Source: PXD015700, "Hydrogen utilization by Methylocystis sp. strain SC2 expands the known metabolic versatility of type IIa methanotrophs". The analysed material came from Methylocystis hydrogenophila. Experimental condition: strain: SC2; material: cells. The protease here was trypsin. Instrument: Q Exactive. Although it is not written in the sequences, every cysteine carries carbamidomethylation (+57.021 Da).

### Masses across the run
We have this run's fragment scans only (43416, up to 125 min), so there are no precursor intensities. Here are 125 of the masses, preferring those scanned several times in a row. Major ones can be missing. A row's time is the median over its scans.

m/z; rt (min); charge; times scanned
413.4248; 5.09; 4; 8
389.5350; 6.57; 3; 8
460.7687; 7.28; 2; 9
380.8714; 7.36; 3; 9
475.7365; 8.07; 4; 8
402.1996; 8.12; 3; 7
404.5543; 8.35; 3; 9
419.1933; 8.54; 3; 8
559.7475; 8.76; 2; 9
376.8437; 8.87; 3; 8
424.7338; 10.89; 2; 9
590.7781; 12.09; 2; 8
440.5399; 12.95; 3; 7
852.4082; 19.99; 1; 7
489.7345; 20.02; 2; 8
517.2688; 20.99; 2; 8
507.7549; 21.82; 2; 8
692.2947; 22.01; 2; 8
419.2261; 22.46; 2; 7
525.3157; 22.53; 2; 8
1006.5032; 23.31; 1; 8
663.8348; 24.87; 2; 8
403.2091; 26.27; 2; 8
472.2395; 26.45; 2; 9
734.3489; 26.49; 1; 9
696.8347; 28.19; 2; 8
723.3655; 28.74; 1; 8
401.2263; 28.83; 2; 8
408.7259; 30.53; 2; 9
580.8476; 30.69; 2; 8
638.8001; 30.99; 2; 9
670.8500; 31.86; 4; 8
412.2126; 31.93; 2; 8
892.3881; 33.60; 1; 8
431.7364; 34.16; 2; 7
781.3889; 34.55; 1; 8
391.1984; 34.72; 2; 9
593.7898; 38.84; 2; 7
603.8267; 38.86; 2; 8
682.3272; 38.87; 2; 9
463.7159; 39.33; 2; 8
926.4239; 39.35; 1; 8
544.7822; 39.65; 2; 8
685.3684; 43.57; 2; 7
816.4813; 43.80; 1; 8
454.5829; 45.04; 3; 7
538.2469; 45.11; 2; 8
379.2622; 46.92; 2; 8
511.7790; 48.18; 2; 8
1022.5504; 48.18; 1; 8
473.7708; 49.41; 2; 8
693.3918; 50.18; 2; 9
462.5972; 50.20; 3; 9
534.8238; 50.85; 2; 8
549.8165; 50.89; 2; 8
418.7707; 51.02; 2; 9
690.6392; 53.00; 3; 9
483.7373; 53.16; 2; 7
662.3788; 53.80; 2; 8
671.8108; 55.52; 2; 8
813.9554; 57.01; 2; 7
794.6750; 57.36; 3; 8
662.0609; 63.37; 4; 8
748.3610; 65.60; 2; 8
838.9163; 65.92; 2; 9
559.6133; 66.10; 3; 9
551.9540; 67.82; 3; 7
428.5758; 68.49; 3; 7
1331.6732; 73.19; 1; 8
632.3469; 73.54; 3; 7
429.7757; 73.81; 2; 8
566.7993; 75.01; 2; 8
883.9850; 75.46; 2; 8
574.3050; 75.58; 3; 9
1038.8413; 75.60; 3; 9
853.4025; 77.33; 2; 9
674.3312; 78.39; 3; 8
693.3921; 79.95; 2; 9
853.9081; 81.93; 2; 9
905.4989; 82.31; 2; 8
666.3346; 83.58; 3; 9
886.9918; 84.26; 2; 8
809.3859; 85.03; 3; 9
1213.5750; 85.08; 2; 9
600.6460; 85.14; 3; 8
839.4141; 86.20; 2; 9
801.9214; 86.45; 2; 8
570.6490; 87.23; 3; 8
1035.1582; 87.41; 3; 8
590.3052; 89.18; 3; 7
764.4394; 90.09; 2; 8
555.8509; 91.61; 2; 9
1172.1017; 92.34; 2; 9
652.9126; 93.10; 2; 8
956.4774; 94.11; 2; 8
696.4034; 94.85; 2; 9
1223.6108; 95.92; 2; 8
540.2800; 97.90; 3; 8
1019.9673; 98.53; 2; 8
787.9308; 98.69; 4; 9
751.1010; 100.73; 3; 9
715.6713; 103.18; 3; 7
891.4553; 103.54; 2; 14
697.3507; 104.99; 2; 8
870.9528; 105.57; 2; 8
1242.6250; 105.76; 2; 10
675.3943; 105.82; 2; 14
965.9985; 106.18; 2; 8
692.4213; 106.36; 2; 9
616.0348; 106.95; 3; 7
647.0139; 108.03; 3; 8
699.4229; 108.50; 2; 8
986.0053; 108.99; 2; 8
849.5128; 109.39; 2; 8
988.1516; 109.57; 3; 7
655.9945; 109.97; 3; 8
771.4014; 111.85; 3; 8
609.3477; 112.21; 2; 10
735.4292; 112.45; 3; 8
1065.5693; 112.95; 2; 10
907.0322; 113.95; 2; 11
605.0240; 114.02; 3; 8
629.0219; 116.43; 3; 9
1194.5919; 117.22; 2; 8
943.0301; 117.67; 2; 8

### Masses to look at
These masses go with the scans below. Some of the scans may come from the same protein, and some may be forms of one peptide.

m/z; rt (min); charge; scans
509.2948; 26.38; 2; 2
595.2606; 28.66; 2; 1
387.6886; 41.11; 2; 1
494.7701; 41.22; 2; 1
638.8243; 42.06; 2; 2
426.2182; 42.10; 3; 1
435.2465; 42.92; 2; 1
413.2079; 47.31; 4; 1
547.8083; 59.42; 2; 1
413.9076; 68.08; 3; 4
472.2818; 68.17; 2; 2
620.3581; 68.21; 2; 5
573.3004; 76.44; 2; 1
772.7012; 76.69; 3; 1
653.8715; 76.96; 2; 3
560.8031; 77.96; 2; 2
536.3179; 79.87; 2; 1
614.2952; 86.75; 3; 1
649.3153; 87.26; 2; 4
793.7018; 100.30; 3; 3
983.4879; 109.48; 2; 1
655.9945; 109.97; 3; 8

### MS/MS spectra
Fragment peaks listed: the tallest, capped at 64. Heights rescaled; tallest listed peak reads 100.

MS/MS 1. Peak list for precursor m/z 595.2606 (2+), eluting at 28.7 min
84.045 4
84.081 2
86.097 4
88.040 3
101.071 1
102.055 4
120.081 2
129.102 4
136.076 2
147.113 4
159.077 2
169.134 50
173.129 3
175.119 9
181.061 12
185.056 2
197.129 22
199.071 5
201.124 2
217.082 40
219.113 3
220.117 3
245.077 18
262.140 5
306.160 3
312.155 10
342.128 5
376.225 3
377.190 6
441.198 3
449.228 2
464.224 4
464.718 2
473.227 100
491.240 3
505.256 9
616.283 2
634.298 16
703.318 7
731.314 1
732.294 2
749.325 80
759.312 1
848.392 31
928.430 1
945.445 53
Proposed sequence: DEPVDEQAMR
Chance of being right: 0.99
Other candidates: none found
What each peak is: 84.05 = imm. E-H2O; 88.04 = a1; 101.07 = imm. Q; 102.06 = imm. E; 169.13 = internal PV-CO; 175.12 = y1; 197.13 = internal PV; 217.08 = a2; 245.08 = b2; 306.16 = y2; 312.16 = internal PVD; 342.13 = b3; 441.20 = b4; 464.22 = y8-H2O²⁺; 464.72 = y8-NH3²⁺; 473.23 = y8²⁺; 505.26 = y4; 616.28 = y5-H2O; 634.30 = y5; 731.31 = y6-H2O; 732.29 = y6-NH3; 749.33 = y6; 848.39 = y7; 945.45 = y8

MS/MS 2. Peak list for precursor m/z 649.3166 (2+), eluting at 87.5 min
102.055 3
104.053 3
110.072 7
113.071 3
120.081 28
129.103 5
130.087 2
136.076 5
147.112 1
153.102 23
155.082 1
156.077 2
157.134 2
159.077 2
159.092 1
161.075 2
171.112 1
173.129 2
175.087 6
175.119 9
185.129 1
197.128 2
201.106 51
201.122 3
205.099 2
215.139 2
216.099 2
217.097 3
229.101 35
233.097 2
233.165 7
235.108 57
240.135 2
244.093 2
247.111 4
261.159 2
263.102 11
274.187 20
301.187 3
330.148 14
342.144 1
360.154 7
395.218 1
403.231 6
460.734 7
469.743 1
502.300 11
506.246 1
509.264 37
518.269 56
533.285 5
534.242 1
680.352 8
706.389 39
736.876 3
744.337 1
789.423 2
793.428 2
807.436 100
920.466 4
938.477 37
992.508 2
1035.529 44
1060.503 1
Proposed sequence: DFPMTGFVEVR
Chance of being right: 0.99
Other candidates: none found
What each peak is: 102.06 = imm. E; 104.05 = imm. M; 120.08 = imm. F; 159.08 = internal TG; 175.12 = y1; 201.11 = internal PM-CO; 205.10 = internal GF; 229.10 = internal PM; 233.10 = internal MT; 235.11 = a2; 263.10 = b2; 274.19 = y2; 330.15 = internal PMT; 342.14 = b3-H2O; 360.15 = b3; 395.22 = y7-H2O²⁺; 403.23 = y3; 460.73 = y8-H2O²⁺; 469.74 = y8²⁺; 502.30 = y4; 509.26 = y9-H2O²⁺; 518.27 = y9²⁺; 534.24 = internal PMTGF; 706.39 = y6; 789.42 = y7-H2O; 807.44 = y7; 920.47 = y8-H2O; 938.48 = y8; 1035.53 = y9

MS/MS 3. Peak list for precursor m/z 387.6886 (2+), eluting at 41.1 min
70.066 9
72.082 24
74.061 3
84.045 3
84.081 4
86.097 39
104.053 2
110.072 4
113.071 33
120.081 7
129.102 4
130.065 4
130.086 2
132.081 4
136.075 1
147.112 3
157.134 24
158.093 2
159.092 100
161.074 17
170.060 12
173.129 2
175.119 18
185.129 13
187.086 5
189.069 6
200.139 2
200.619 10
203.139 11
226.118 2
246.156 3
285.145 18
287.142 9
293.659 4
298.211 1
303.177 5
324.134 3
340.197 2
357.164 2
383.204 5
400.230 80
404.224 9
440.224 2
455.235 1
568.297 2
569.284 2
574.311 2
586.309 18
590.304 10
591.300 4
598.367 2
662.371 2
Proposed sequence: GMWPGAR
Chance of being right: 0.99
Other candidates: none found
What each peak is: 70.07 = imm. P; 104.05 = imm. M; 158.09 = y1-NH3; 159.09 = imm. W; 161.07 = a2; 175.12 = y1; 189.07 = b2; 200.62 = y4²⁺; 226.12 = internal PGA; 246.16 = y2; 285.15 = y5-NH3²⁺; 293.66 = y5²⁺; 303.18 = y3; 383.20 = y4-NH3; 400.23 = y4; 569.28 = y5-NH3; 586.31 = y5

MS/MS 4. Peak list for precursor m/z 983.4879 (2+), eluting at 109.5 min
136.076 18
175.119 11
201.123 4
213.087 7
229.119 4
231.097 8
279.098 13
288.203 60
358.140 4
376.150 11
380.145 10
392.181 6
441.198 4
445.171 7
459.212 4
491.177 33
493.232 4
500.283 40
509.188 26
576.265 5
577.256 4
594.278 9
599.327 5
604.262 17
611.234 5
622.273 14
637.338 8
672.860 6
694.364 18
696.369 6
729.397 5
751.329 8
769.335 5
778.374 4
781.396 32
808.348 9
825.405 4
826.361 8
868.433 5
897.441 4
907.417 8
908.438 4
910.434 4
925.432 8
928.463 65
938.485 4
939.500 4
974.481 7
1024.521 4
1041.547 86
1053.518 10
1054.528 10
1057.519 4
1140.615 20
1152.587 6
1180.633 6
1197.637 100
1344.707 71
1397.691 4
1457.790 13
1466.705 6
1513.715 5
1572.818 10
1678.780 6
Proposed sequence: ETYDLFGVIFSGHPDLR
Chance of being right: 0.99
Other candidates: none found
What each peak is: 136.08 = imm. Y; 175.12 = y1; 201.12 = internal DL-CO; 213.09 = b2-H2O; 229.12 = internal DL; 231.10 = b2; 279.10 = internal YD; 288.20 = y2; 376.15 = b3-H2O; 380.15 = internal TYD; 392.18 = internal YDL; 491.18 = b4-H2O; 493.23 = internal TYDL; 500.28 = y4; 509.19 = b4; 594.28 = a5; 599.33 = y11²⁺; 604.26 = b5-H2O; 622.27 = b5; 637.34 = y5; 672.86 = y12²⁺; 694.36 = y6; 729.40 = y13²⁺; 751.33 = b6-H2O; 769.34 = b6; 781.40 = y7; 808.35 = b7-H2O; 826.36 = b7; 897.44 = a8; 907.42 = b8-H2O; 925.43 = b8; 928.46 = y8; 974.48 = prec-H2O²⁺; 1024.52 = y9-NH3; 1041.55 = y9; 1140.62 = y10; 1197.64 = y11; 1344.71 = y12; 1457.79 = y13; 1466.71 = b13; 1572.82 = y14; 1678.78 = b15
Likely also present: GDMKDFTDPVTLLDGSTVDLETYGISR [z=3] - 696.37 = y6; 825.41 = y7; 1053.52 = y9; 1152.59 = y10; 1397.69 = y13

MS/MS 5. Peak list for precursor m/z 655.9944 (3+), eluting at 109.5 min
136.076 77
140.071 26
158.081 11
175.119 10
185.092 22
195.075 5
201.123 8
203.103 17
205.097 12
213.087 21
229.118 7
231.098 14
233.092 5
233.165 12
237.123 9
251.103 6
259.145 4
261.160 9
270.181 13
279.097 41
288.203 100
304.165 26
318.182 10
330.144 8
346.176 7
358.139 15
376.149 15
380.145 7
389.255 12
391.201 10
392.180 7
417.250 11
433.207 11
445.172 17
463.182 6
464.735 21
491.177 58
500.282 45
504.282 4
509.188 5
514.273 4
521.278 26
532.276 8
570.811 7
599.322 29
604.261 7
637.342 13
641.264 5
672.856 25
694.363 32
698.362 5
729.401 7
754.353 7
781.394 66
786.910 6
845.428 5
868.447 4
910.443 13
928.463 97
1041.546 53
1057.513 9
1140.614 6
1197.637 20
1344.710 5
The same neutral mass as scan 4, at another charge and at about the same time. Recurring here: that scan's y8, y9, y10, y11, y11²⁺, y12, y12²⁺ and y13²⁺.
Proposed sequence: ETYDLFGVIFSGHPDLR
Chance of being right: 0.99
Other candidates: none found
What each peak is: 136.08 = imm. Y; 175.12 = y1; 201.12 = internal DL-CO; 203.10 = a2; 205.10 = internal FG; 213.09 = b2-H2O; 229.12 = internal DL; 231.10 = b2; 233.17 = internal LF-CO; 251.10 = internal YD-CO; 261.16 = internal LF; 270.18 = internal GVI; 279.10 = internal YD; 288.20 = y2; 304.17 = internal FGV; 318.18 = internal LFG; 376.15 = b3-H2O; 380.15 = internal TYD; 391.20 = y7²⁺; 392.18 = internal YDL; 417.25 = internal LFGV; 433.21 = internal DLFG; 464.74 = y8²⁺; 491.18 = b4-H2O; 500.28 = y4; 509.19 = b4; 521.28 = y9²⁺; 570.81 = y10²⁺; 599.32 = y11²⁺; 604.26 = b5-H2O; 637.34 = y5; 672.86 = y12²⁺; 694.36 = y6; 729.40 = y13²⁺; 781.39 = y7; 786.91 = y14²⁺; 868.45 = y15²⁺; 928.46 = y8; 1041.55 = y9; 1140.61 = y10; 1197.64 = y11; 1344.71 = y12

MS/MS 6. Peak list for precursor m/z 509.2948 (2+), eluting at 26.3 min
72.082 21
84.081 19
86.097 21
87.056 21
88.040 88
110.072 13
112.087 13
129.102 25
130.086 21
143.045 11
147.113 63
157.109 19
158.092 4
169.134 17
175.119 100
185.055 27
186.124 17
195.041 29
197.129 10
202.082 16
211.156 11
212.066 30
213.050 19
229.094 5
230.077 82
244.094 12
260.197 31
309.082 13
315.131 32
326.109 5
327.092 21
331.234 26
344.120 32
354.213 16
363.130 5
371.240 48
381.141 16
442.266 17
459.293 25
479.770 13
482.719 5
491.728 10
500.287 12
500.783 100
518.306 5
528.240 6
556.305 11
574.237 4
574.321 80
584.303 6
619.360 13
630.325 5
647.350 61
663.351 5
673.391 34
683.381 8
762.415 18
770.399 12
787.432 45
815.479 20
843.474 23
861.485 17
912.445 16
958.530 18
Proposed sequence: RVVYEPVR
Chance of being right: 0.99
Other candidates: none found
What each peak is: 72.08 = imm. V; 112.09 = imm. R-NH3; 157.11 = y1-H2O; 158.09 = y1-NH3; 175.12 = y1; 354.21 = y3-NH3; 371.24 = y3; 500.29 = y4; 500.78 = prec-NH3²⁺; 518.31 = b4; 619.36 = a5; 630.33 = b5-NH3; 647.35 = b5; 663.35 = y5; 762.42 = y6; 815.48 = a7; 843.47 = b7; 861.49 = y7

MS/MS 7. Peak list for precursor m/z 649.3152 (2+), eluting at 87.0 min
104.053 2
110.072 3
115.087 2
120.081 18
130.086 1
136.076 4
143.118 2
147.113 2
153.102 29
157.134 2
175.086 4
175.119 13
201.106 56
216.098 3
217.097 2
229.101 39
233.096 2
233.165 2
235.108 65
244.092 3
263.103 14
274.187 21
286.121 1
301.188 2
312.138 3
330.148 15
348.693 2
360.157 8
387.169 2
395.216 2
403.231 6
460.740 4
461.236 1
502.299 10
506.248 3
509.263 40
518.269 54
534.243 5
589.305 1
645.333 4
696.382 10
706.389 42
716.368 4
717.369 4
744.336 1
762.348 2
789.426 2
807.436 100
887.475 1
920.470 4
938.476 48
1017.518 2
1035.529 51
Same precursor as scan 2. Shared peaks include that scan's y2, y3, y4, y6, y7, y8, y9 and y9²⁺.
Proposed sequence: DFPMTGFVEVR
Chance of being right: 0.99
Other candidates: none found
What each peak is: 104.05 = imm. M; 120.08 = imm. F; 175.12 = y1; 201.11 = internal PM-CO; 229.10 = internal PM; 233.10 = internal MT; 235.11 = a2; 263.10 = b2; 274.19 = y2; 312.14 = internal PMT-H2O; 330.15 = internal PMT; 360.16 = b3; 387.17 = internal PMTG; 395.22 = y7-H2O²⁺; 403.23 = y3; 460.74 = y8-H2O²⁺; 502.30 = y4; 509.26 = y9-H2O²⁺; 518.27 = y9²⁺; 706.39 = y6; 789.43 = y7-H2O; 807.44 = y7; 920.47 = y8-H2O; 938.48 = y8; 1017.52 = y9-H2O; 1035.53 = y9

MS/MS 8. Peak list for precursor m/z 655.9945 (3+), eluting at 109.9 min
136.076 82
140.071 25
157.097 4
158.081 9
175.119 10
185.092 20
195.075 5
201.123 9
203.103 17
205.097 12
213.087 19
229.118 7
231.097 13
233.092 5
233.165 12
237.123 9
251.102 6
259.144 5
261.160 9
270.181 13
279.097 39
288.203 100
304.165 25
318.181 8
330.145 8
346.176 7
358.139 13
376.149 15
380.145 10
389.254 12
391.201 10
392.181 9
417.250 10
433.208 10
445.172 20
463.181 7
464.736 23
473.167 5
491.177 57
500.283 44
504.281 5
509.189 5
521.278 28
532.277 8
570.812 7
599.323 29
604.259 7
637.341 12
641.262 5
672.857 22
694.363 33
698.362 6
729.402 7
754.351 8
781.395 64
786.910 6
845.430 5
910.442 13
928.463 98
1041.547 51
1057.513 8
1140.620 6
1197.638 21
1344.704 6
The same precursor as scan 5 and at about the same time. Shared peaks include that scan's y10, y10²⁺, y11, y11²⁺, y12, y12²⁺, y13²⁺ and y14²⁺.
Proposed sequence: ETYDLFGVIFSGHPDLR
Chance of being right: 0.99
Other candidates: none found
What each peak is: 136.08 = imm. Y; 157.10 = internal GV; 175.12 = y1; 201.12 = internal DL-CO; 203.10 = a2; 205.10 = internal FG; 213.09 = b2-H2O; 229.12 = internal DL; 231.10 = b2; 233.17 = internal LF-CO; 251.10 = internal YD-CO; 261.16 = internal LF; 270.18 = internal GVI; 279.10 = internal YD; 288.20 = y2; 304.17 = internal FGV; 318.18 = internal LFG; 376.15 = b3-H2O; 380.15 = internal TYD; 391.20 = y7²⁺; 392.18 = internal YDL; 417.25 = internal LFGV; 433.21 = internal DLFG; 464.74 = y8²⁺; 491.18 = b4-H2O; 500.28 = y4; 509.19 = b4; 521.28 = y9²⁺; 570.81 = y10²⁺; 599.32 = y11²⁺; 604.26 = b5-H2O; 637.34 = y5; 672.86 = y12²⁺; 694.36 = y6; 729.40 = y13²⁺; 781.40 = y7; 786.91 = y14²⁺; 928.46 = y8; 1041.55 = y9; 1140.62 = y10; 1197.64 = y11; 1344.70 = y12

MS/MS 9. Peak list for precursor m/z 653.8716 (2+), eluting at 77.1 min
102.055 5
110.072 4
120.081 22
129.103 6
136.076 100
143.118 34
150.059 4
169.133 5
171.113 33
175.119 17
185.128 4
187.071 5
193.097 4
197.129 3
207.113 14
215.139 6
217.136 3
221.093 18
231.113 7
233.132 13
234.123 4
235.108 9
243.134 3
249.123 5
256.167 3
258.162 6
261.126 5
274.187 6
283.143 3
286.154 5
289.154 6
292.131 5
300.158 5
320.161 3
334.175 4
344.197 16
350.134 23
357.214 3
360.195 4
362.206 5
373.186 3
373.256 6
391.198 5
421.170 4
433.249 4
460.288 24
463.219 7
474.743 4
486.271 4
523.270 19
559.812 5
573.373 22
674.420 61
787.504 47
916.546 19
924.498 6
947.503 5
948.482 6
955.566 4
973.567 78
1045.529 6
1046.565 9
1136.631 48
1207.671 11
Proposed sequence: unassigned

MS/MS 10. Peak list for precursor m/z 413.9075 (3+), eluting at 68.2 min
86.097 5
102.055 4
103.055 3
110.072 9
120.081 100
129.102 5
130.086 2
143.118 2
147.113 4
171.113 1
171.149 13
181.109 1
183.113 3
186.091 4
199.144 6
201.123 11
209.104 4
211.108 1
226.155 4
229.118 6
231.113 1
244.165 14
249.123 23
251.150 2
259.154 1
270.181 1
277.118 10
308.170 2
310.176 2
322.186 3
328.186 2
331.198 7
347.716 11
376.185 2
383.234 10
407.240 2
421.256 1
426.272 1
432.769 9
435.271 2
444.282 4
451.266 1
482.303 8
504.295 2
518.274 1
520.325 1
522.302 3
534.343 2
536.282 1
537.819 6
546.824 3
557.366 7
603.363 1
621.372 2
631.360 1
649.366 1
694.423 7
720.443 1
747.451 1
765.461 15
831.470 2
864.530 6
Proposed sequence: FEVVAHLLSPK
Chance of being right: 0.99
Other candidates: none found
What each peak is: 86.10 = imm. L/I; 102.06 = imm. E; 110.07 = imm. H; 120.08 = imm. F; 129.10 = y1-H2O; 130.09 = y1-NH3; 143.12 = internal VA-CO; 147.11 = y1; 171.11 = internal VA; 171.15 = internal VV-CO; 181.11 = internal AH-CO; 183.11 = internal LS-H2O; 199.14 = internal VV; 201.12 = internal LS; 209.10 = internal AH; 211.11 = internal EV-H2O; 226.16 = y2-H2O; 229.12 = internal EV; 244.17 = y2; 249.12 = a2; 251.15 = internal HL; 270.18 = y5-H2O²⁺; 277.12 = b2; 308.17 = internal VAH; 310.18 = internal EVV-H2O; 322.19 = internal AHL; 328.19 = internal EVV; 331.20 = y3; 347.72 = y6²⁺; 376.19 = b3; 383.23 = y7²⁺; 407.24 = internal VVAH; 421.26 = internal VAHL; 426.27 = y4-H2O; 432.77 = y8²⁺; 435.27 = internal AHLL; 444.28 = y4; 451.27 = internal HLLS; 482.30 = y9²⁺; 537.82 = y10-H2O²⁺; 546.82 = y10²⁺; 557.37 = y5; 694.42 = y6; 747.45 = y7-H2O; 765.46 = y7; 864.53 = y8

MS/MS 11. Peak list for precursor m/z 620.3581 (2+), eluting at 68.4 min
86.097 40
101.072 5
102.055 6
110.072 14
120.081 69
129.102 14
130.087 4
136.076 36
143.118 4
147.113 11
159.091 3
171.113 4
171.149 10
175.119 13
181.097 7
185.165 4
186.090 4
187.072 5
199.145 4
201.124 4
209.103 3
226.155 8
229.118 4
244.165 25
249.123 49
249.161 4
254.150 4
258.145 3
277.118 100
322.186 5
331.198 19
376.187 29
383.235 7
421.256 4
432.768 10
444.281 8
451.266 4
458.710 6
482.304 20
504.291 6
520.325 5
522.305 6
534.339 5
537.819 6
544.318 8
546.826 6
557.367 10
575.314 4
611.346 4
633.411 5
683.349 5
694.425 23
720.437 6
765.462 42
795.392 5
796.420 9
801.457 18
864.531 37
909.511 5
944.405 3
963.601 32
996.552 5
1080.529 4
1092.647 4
Same neutral mass as scan 10, in a different charge state and at about the same time. Shared peaks include that scan's y5, y6, y7, y7²⁺, y8, y8²⁺, y9²⁺ and y10²⁺.
Proposed sequence: FEVVAHLLSPK
Chance of being right: 0.99
Other candidates: none found
What each peak is: 86.10 = imm. L/I; 102.06 = imm. E; 110.07 = imm. H; 120.08 = imm. F; 129.10 = y1-H2O; 130.09 = y1-NH3; 143.12 = internal VA-CO; 147.11 = y1; 171.11 = internal VA; 171.15 = internal VV-CO; 199.15 = internal VV; 201.12 = internal LS; 209.10 = internal AH; 226.16 = y2-H2O; 229.12 = internal EV; 244.17 = y2; 249.12 = a2; 277.12 = b2; 322.19 = internal AHL; 331.20 = y3; 376.19 = b3; 383.24 = y7²⁺; 421.26 = internal VAHL; 432.77 = y8²⁺; 444.28 = y4; 451.27 = internal HLLS; 482.30 = y9²⁺; 537.82 = y10-H2O²⁺; 546.83 = y10²⁺; 557.37 = y5; 683.35 = b6; 694.43 = y6; 765.46 = y7; 864.53 = y8; 909.51 = b8; 963.60 = y9; 996.55 = b9; 1092.65 = y10

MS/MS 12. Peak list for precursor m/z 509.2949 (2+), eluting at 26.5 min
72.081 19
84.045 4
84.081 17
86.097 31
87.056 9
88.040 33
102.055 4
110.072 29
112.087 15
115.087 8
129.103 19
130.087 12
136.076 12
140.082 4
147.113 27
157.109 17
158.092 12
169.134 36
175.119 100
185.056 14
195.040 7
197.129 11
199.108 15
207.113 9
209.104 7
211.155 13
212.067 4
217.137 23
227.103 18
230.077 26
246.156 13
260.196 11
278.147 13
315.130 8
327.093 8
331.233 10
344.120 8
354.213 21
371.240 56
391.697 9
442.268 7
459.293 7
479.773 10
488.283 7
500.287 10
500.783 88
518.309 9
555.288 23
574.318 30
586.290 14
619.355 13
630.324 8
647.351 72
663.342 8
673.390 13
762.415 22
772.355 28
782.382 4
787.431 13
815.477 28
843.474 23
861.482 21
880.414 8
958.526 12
The same precursor as scan 6 and at about the same time. The peaks in common include that scan's b5, b7, y1, y3, y4, y5, y6 and y7.
Proposed sequence: RVVYEPVR
Chance of being right: 0.99
Other candidates: none found
What each peak is: 72.08 = imm. V; 84.05 = imm. E-H2O; 102.06 = imm. E; 112.09 = imm. R-NH3; 136.08 = imm. Y; 157.11 = y1-H2O; 158.09 = y1-NH3; 169.13 = internal PV-CO; 175.12 = y1; 197.13 = internal PV; 199.11 = internal EP-CO; 227.10 = internal EP; 354.21 = y3-NH3; 371.24 = y3; 500.29 = y4; 500.78 = prec-NH3²⁺; 518.31 = b4; 619.36 = a5; 630.32 = b5-NH3; 647.35 = b5; 663.34 = y5; 762.42 = y6; 815.48 = a7; 843.47 = b7; 861.48 = y7

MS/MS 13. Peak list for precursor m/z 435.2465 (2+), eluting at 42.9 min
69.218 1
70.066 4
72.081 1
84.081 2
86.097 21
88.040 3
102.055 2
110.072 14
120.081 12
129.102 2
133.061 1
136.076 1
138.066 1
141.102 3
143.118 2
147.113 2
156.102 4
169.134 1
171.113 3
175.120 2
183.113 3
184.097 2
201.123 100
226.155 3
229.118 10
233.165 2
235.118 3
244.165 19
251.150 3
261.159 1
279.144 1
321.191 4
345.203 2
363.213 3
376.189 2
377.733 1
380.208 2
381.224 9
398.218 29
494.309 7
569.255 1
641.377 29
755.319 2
Proposed sequence: DIFLHPK
Chance of being right: 0.99
Other candidates: none found
What each peak is: 70.07 = imm. P; 84.08 = imm. K-NH3; 86.10 = imm. L/I; 88.04 = a1; 110.07 = imm. H; 120.08 = imm. F; 129.10 = y1-H2O; 147.11 = y1; 201.12 = a2; 226.16 = y2-H2O; 229.12 = b2; 233.17 = internal IF-CO; 235.12 = internal HP; 244.17 = y2; 251.15 = internal LH; 261.16 = internal IF; 321.19 = y5²⁺; 363.21 = y3-H2O; 376.19 = b3; 377.73 = y6²⁺; 381.22 = y3; 398.22 = internal FLH; 494.31 = y4; 641.38 = y5

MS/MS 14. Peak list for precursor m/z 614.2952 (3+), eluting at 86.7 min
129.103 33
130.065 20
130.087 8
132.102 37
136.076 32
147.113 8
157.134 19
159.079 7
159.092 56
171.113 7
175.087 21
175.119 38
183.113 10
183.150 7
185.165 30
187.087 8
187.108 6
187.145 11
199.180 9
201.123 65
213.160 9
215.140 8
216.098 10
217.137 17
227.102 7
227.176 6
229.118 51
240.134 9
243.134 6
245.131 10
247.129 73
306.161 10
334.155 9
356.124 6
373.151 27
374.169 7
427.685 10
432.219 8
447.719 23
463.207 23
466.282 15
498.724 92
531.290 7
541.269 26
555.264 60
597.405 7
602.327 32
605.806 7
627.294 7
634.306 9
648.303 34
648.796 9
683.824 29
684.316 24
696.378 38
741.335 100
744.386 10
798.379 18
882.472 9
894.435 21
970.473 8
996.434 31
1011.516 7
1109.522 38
Proposed sequence: KEDAASDHAAIWADIDL
Chance of being right: 0.99
Other candidates: none found
What each peak is: 132.10 = y1; 159.09 = imm. W; 187.09 = b3²⁺; 229.12 = y2-H2O; 240.13 = b2-H2O; 247.13 = y2; 373.15 = internal WAD; 427.69 = b8²⁺; 463.21 = b9²⁺; 498.72 = b10²⁺; 555.26 = b11²⁺; 648.30 = b12²⁺; 683.82 = b13²⁺; 741.34 = b14²⁺; 996.43 = b10; 1109.52 = b11

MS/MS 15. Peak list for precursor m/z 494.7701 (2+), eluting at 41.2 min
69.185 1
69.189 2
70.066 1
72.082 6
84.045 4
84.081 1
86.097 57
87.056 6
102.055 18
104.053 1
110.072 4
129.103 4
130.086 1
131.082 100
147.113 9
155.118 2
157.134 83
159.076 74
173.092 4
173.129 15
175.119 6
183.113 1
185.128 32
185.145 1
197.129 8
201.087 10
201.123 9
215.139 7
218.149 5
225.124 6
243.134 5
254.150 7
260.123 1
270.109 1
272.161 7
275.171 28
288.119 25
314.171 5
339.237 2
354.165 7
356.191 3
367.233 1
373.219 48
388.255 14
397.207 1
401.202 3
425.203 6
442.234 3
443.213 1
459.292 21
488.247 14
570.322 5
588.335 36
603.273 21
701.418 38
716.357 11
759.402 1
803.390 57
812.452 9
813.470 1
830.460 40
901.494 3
Proposed sequence: SAELEALGAK
Chance of being right: 0.99
Other candidates: none found
What each peak is: 84.05 = imm. E-H2O; 84.08 = imm. K-NH3; 86.10 = imm. L/I; 102.06 = imm. E; 129.10 = y1-H2O; 130.09 = y1-NH3; 131.08 = a2; 147.11 = y1; 157.13 = internal AL-CO; 159.08 = b2; 173.09 = internal AE-CO; 185.13 = internal AL; 201.09 = internal AE; 201.12 = y2-NH3; 215.14 = internal EL-CO; 218.15 = y2; 225.12 = internal EL-H2O; 243.13 = internal EL; 260.12 = a3; 270.11 = b3-H2O; 275.17 = y3; 288.12 = b3; 314.17 = internal AEL; 388.26 = y4; 401.20 = b4; 443.21 = internal AELE; 459.29 = y5; 570.32 = y6-H2O; 588.34 = y6; 701.42 = y7; 812.45 = y8-H2O; 830.46 = y8; 901.49 = y9

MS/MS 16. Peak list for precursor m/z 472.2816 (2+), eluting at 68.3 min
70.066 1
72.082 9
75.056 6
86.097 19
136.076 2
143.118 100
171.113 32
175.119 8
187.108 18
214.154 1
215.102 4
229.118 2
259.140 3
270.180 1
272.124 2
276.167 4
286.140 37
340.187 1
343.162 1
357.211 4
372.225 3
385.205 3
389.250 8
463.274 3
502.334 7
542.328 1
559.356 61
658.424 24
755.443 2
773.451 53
Proposed sequence: GIDVGLLTR
Chance of being right: 0.99
Other candidates: none found
What each peak is: 72.08 = imm. V; 86.10 = imm. L/I; 143.12 = a2; 171.11 = b2; 175.12 = y1; 187.11 = internal DV-CO; 215.10 = internal DV; 229.12 = internal ID; 259.14 = y2-NH3; 270.18 = internal VGL; 272.12 = internal DVG; 276.17 = y2; 286.14 = b3; 357.21 = a4; 372.23 = y3-NH3; 385.21 = b4; 389.25 = y3; 463.27 = prec-H2O²⁺; 502.33 = y4; 542.33 = y5-NH3; 559.36 = y5; 658.42 = y6; 755.44 = y7-H2O; 773.45 = y7

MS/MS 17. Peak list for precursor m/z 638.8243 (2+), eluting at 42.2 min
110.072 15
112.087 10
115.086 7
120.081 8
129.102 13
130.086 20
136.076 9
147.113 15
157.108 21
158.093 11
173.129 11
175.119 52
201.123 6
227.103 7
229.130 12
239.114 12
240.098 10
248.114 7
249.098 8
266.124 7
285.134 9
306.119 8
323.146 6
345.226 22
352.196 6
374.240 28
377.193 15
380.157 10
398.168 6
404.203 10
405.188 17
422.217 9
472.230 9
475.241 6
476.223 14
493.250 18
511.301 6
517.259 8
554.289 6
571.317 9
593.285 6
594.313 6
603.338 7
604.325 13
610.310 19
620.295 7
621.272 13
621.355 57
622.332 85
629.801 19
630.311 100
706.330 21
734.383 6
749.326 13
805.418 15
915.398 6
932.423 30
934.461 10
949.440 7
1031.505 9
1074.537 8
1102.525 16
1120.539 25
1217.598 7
Proposed sequence: RWEAYPEVAR
Chance of being right: 0.99
Other candidates: none found
What each peak is: 112.09 = imm. R-NH3; 136.08 = imm. Y; 157.11 = y1-H2O; 158.09 = y1-NH3; 175.12 = y1; 229.13 = y2-NH3; 345.23 = y3; 472.23 = b3; 554.29 = y5-NH3; 571.32 = y5; 630.31 = prec-NH3²⁺; 706.33 = b5; 734.38 = y6; 805.42 = y7; 915.40 = b7-NH3; 932.42 = b7; 934.46 = y8; 1074.54 = a9; 1102.53 = b9; 1120.54 = y9

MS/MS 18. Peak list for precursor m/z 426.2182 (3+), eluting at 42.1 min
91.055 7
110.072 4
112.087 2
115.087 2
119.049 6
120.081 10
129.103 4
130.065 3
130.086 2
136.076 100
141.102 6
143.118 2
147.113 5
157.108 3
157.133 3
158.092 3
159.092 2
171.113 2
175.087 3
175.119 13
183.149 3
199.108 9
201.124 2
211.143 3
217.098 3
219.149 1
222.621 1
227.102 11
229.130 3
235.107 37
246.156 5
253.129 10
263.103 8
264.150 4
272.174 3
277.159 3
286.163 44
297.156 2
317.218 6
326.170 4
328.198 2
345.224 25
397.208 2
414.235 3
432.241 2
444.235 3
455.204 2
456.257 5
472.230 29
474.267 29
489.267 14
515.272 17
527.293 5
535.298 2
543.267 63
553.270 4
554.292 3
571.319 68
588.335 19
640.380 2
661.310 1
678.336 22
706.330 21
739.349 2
The same neutral mass as scan 17, at another charge and at about the same time. Recurring here: that scan's b3, b5, y1, y3 and y5.
Proposed sequence: RWEAYPEVAR
Chance of being right: 0.99
Other candidates: none found
What each peak is: 112.09 = imm. R-NH3; 136.08 = imm. Y; 143.12 = internal VA-CO; 157.11 = y1-H2O; 158.09 = y1-NH3; 159.09 = imm. W; 171.11 = internal VA; 175.12 = y1; 199.11 = internal PE-CO; 227.10 = internal PE; 229.13 = y2-NH3; 235.11 = internal AY; 246.16 = y2; 277.16 = y5-H2O²⁺; 286.16 = y5²⁺; 326.17 = internal PEV; 328.20 = y3-NH3; 345.22 = y3; 397.21 = internal PEVA; 444.24 = a3; 455.20 = b3-NH3; 456.26 = y4-H2O; 472.23 = b3; 474.27 = y4; 515.27 = a4; 543.27 = b4; 554.29 = y5-NH3; 571.32 = y5; 678.34 = a5; 706.33 = b5
Likely also present: DFVGDGIK [z=2] - 147.11 = y1; 263.10 = b2; 317.22 = y3; 432.24 = y4; 489.27 = y5; 588.34 = y6

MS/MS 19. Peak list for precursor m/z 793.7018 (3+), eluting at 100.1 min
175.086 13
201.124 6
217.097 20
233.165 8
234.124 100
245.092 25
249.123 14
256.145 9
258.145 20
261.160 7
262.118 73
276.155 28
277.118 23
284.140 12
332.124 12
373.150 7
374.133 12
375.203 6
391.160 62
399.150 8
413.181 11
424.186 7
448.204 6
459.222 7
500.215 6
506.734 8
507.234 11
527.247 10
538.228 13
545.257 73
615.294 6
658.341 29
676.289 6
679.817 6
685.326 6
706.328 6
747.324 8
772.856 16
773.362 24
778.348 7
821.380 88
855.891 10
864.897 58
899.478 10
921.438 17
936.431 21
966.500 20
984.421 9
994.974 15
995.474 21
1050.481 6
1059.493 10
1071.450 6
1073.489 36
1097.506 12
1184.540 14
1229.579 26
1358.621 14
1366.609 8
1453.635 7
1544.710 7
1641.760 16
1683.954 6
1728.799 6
Proposed sequence: NFEFLSPWEGVHYDLPGDEK
Chance of being right: 0.99
Other candidates: none found
What each peak is: 201.12 = internal LS; 233.17 = internal FL-CO; 234.12 = a2; 245.09 = b2-NH3; 249.12 = internal FE-CO; 256.15 = internal PW-CO; 258.15 = y2-H2O; 261.16 = internal FL; 262.12 = b2; 276.16 = y2; 277.12 = internal FE; 284.14 = internal PW; 373.15 = b3-H2O; 374.13 = b3-NH3; 391.16 = b3; 399.15 = internal PGDE; 413.18 = internal PWE; 424.19 = internal FEF; 448.20 = y4; 500.22 = internal SPWE; 527.25 = y5-H2O; 538.23 = b4; 545.26 = y5; 615.29 = y11²⁺; 658.34 = y6; 679.82 = y12²⁺; 706.33 = internal PWEGVH; 772.86 = y13²⁺; 773.36 = y7; 821.38 = y14²⁺; 855.89 = y15-H2O²⁺; 864.90 = y15²⁺; 921.44 = y16²⁺; 936.43 = y8; 1050.48 = y18-H2O²⁺; 1059.49 = y18²⁺; 1073.49 = y9; 1229.58 = y11; 1358.62 = y12; 1544.71 = y13; 1641.76 = y14; 1728.80 = y15

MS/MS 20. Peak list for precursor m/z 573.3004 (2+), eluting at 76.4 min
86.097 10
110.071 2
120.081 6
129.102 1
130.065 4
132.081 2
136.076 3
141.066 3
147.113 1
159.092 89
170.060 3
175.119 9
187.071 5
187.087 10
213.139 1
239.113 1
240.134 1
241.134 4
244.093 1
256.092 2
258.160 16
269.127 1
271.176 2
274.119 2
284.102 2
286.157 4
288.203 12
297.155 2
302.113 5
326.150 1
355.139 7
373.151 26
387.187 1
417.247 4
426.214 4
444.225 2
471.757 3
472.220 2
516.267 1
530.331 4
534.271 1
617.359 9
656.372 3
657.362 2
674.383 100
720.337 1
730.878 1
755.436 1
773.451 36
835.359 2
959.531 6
Proposed sequence: ADWVGSLELR
Chance of being right: 0.99
Other candidates: none found
What each peak is: 86.10 = imm. L/I; 159.09 = imm. W; 175.12 = y1; 187.07 = b2; 258.16 = internal WV-CO; 271.18 = y2-NH3; 274.12 = internal DW-CO; 286.16 = internal WV; 288.20 = y2; 302.11 = internal DW; 355.14 = b3-H2O; 373.15 = b3; 387.19 = internal GSLE; 417.25 = y3; 444.23 = a4; 471.76 = y8-NH3²⁺; 472.22 = b4; 530.33 = y4; 617.36 = y5; 656.37 = y6-H2O; 657.36 = y6-NH3; 674.38 = y6; 755.44 = y7-H2O; 773.45 = y7; 959.53 = y8

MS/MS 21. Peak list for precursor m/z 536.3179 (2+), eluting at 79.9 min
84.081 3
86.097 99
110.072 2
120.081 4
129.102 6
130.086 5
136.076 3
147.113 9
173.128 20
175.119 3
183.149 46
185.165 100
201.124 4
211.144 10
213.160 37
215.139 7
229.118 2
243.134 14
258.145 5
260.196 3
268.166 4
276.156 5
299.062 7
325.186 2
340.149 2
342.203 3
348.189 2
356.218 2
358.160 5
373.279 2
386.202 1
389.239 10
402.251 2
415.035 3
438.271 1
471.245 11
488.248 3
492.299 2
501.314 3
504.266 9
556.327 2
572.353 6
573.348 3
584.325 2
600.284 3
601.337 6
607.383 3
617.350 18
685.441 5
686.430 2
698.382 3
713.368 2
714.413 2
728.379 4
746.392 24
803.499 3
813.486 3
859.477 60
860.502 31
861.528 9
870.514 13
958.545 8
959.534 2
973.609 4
Proposed sequence: LVIELDLEK
Chance of being right: 0.99
Other candidates: none found
What each peak is: 84.08 = imm. K-NH3; 86.10 = imm. L/I; 129.10 = y1-H2O; 130.09 = y1-NH3; 147.11 = y1; 185.17 = a2; 201.12 = internal LD-CO; 213.16 = b2; 215.14 = internal IE-CO; 229.12 = internal LD; 243.13 = internal IE; 258.15 = y2-H2O; 276.16 = y2; 340.15 = internal ELD-H2O; 342.20 = internal VIE; 356.22 = internal IEL; 358.16 = internal ELD; 389.24 = y3; 471.25 = internal IELD; 504.27 = y4; 617.35 = y5; 728.38 = y6-H2O; 746.39 = y6; 859.48 = y7; 958.55 = y8

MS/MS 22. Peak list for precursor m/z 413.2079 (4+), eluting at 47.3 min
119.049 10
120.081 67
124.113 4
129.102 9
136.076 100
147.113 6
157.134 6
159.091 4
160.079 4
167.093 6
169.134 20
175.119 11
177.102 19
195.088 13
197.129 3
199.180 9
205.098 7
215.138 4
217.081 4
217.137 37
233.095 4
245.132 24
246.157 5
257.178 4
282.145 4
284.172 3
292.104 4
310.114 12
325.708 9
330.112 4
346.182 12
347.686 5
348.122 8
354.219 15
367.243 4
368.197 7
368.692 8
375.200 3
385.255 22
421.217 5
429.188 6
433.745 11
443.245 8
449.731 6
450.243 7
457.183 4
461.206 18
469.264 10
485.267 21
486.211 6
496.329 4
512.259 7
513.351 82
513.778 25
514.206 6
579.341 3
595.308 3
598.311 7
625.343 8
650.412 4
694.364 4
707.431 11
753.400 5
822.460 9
Proposed sequence: IMTDYGFDGHPLRK
Chance of being right: 0.99
Other candidates: none found
What each peak is: 120.08 = imm. F; 129.10 = y1-H2O; 136.08 = imm. Y; 147.11 = y1; 167.09 = internal GH-CO; 177.10 = internal GF-CO; 195.09 = internal GH; 205.10 = internal GF; 217.08 = internal TD; 217.14 = a2; 233.10 = internal MT; 245.13 = b2; 257.18 = y4²⁺; 310.11 = internal DGH; 325.71 = y5²⁺; 330.11 = internal MTD-H2O; 346.18 = b3; 348.12 = internal MTD; 354.22 = y6²⁺; 367.24 = internal PLR; 457.18 = internal FDGH; 461.21 = b4; 485.27 = y8²⁺; 496.33 = y4-NH3; 513.35 = y4; 513.78 = y9²⁺; 595.31 = y10²⁺; 650.41 = y5; 707.43 = y6; 822.46 = y7

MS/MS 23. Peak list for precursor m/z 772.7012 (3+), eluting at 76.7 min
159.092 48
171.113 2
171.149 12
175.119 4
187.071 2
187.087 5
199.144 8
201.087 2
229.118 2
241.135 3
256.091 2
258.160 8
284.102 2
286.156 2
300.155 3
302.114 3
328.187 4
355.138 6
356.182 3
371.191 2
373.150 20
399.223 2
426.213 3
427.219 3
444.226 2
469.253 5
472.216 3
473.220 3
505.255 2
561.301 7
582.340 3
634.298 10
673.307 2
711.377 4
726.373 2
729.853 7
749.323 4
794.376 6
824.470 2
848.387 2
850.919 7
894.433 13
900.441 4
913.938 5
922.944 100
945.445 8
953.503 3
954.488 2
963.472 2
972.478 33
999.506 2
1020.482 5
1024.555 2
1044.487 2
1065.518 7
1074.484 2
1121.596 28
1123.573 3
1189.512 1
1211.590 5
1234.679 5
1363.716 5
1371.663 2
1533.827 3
Relative to scan 1, the neutral mass is about 1126.58 Da heavier. Recurring here: scan 1's y1, y4, y5, y6, y7 and y8. Shifted by that mass: scan 1's b2 to 1371.66 (b12 here).
Proposed sequence: ADWVGSLELRDEPVDEQAMR
Chance of being right: 0.99
Other candidates: none found
What each peak is: 159.09 = imm. W; 175.12 = y1; 187.07 = b2; 258.16 = internal WV-CO; 286.16 = internal WV; 302.11 = internal DW; 355.14 = b3-H2O; 373.15 = b3; 444.23 = a4; 472.22 = b4; 505.26 = y4; 634.30 = y5; 673.31 = y11²⁺; 729.85 = y12²⁺; 749.32 = y6; 794.38 = y13²⁺; 848.39 = y7; 850.92 = y14²⁺; 894.43 = y15²⁺; 913.94 = y16-H2O²⁺; 922.94 = y16²⁺; 945.45 = y8; 963.47 = y17-H2O²⁺; 972.48 = y17²⁺; 1065.52 = y18²⁺; 1074.48 = y9; 1189.51 = y10; 1371.66 = b12

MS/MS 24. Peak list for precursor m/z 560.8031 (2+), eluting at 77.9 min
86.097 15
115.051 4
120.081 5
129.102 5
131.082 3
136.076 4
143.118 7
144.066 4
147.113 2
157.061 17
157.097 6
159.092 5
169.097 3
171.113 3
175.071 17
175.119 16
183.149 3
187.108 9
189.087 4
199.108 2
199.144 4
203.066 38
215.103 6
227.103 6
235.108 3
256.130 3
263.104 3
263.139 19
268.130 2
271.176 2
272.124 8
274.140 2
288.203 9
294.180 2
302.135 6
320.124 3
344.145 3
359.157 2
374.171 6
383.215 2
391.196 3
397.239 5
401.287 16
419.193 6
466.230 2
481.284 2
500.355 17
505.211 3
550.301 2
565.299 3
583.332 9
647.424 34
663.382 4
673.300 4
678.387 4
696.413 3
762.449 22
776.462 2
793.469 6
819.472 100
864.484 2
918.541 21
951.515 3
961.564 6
Proposed sequence: SDVGDFVILR
Chance of being right: 0.99
Other candidates: none found
What each peak is: 86.10 = imm. L/I; 120.08 = imm. F; 129.10 = internal VG-CO; 157.10 = internal VG; 175.07 = a2; 175.12 = y1; 187.11 = internal DV-CO; 203.07 = b2; 215.10 = internal DV; 235.11 = internal DF-CO; 263.10 = internal DF; 271.18 = y2-NH3; 272.12 = internal DVG; 274.14 = a3; 288.20 = y2; 302.14 = b3; 320.12 = internal GDF; 359.16 = b4; 401.29 = y3; 419.19 = internal VGDF; 500.36 = y4; 647.42 = y5; 762.45 = y6; 819.47 = y7; 918.54 = y8

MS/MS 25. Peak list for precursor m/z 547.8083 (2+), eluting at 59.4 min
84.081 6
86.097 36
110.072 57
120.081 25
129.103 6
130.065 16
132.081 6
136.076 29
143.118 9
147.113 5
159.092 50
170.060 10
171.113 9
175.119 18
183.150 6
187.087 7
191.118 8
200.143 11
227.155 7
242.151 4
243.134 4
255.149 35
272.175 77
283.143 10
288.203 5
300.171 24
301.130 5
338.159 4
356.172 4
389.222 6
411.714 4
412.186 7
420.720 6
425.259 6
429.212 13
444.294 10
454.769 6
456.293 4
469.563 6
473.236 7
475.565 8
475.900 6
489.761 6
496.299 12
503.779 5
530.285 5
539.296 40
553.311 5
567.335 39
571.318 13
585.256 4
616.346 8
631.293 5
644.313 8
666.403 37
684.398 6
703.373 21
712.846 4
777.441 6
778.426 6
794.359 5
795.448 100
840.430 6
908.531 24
Proposed sequence: WLEVAAHLR
Chance of being right: 0.99
Other candidates: none found
What each peak is: 86.10 = imm. L/I; 110.07 = imm. H; 143.12 = internal VA-CO; 159.09 = imm. W; 171.11 = internal VA; 175.12 = y1; 242.15 = internal VAA; 243.13 = internal LE; 272.18 = a2; 288.20 = y2; 300.17 = b2; 389.22 = y7-H2O²⁺; 425.26 = y3; 429.21 = b3; 454.77 = y8²⁺; 496.30 = y4; 539.30 = prec-NH3²⁺; 567.34 = y5; 666.40 = y6; 777.44 = y7-H2O; 778.43 = y7-NH3; 795.45 = y7; 908.53 = y8
Likely also present: AFHGGWFHSGDLGVR [z=3] - 356.17 = b3; 444.29 = y4; 703.37 = y7; 840.43 = y8

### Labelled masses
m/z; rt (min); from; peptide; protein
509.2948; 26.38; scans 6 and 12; RVVYEPVR; nuoC
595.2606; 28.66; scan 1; DEPVDEQAMR; Endonuclease/exonuclease/phosphatase family protein (A0A3G8M6F0)
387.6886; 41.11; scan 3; GMWPGAR; Endonuclease/exonuclease/phosphatase family protein (A0A3G8M6F0)
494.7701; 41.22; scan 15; SAELEALGAK; nuoC
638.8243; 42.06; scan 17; RWEAYPEVAR; a variant or close relative of Endonuclease/exonuclease/phosphatase family protein (A0A3G8M6F0)
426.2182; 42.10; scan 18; RWEAYPEVAR; a variant or close relative of Endonuclease/exonuclease/phosphatase family protein (A0A3G8M6F0)
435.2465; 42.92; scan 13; DIFLHPK; Endonuclease/exonuclease/phosphatase family protein (A0A3G8M6F0)
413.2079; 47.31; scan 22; IMTDYGFDGHPLRK; nuoC
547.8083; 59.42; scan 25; WLEVAAHLR; nuoC
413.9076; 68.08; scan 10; FEVVAHLLSPK; nuoC
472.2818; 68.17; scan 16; GIDVGLLTR; Endonuclease/exonuclease/phosphatase family protein (A0A3G8M6F0)
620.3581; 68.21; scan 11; FEVVAHLLSPK; nuoC
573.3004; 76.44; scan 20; ADWVGSLELR; Endonuclease/exonuclease/phosphatase family protein (A0A3G8M6F0)
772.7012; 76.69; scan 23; ADWVGSLELRDEPVDEQAMR; Endonuclease/exonuclease/phosphatase family protein (A0A3G8M6F0)
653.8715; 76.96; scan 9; unknown; -
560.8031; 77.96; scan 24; SDVGDFVILR; Endonuclease/exonuclease/phosphatase family protein (A0A3G8M6F0)
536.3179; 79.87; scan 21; LVIELDLEK; Endonuclease/exonuclease/phosphatase family protein (A0A3G8M6F0)
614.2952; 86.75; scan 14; KEDAASDHAAIWADIDL; Endonuclease/exonuclease/phosphatase family protein (A0A3G8M6F0)
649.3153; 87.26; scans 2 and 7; DFPMTGFVEVR; nuoC
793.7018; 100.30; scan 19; NFEFLSPWEGVHYDLPGDEK; nuoC
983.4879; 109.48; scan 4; ETYDLFGVIFSGHPDLR; nuoC
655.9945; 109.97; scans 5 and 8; ETYDLFGVIFSGHPDLR; nuoC

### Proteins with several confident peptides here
- Scans 1, 3, 13, 14, 16, 17, 18, 20, 21, 23 and 24: 10 peptides of Endonuclease/exonuclease/phosphatase family protein (EHO51_08170, A0A3G8M6F0, Methylocystis rosea) or of its close relatives.
- Scans 2, 4, 5, 6, 7, 8, 10, 11, 12, 15, 19, 22 and 25: 8 peptides of NADH-quinone oxidoreductase subunit C (nuoC, A0A3G8M2V6, Methylocystis rosea). These scans cover residues 2-11, 39-47, 72-82, 115-131, 133-157, 164-171 and 178-197 of its 200 residues.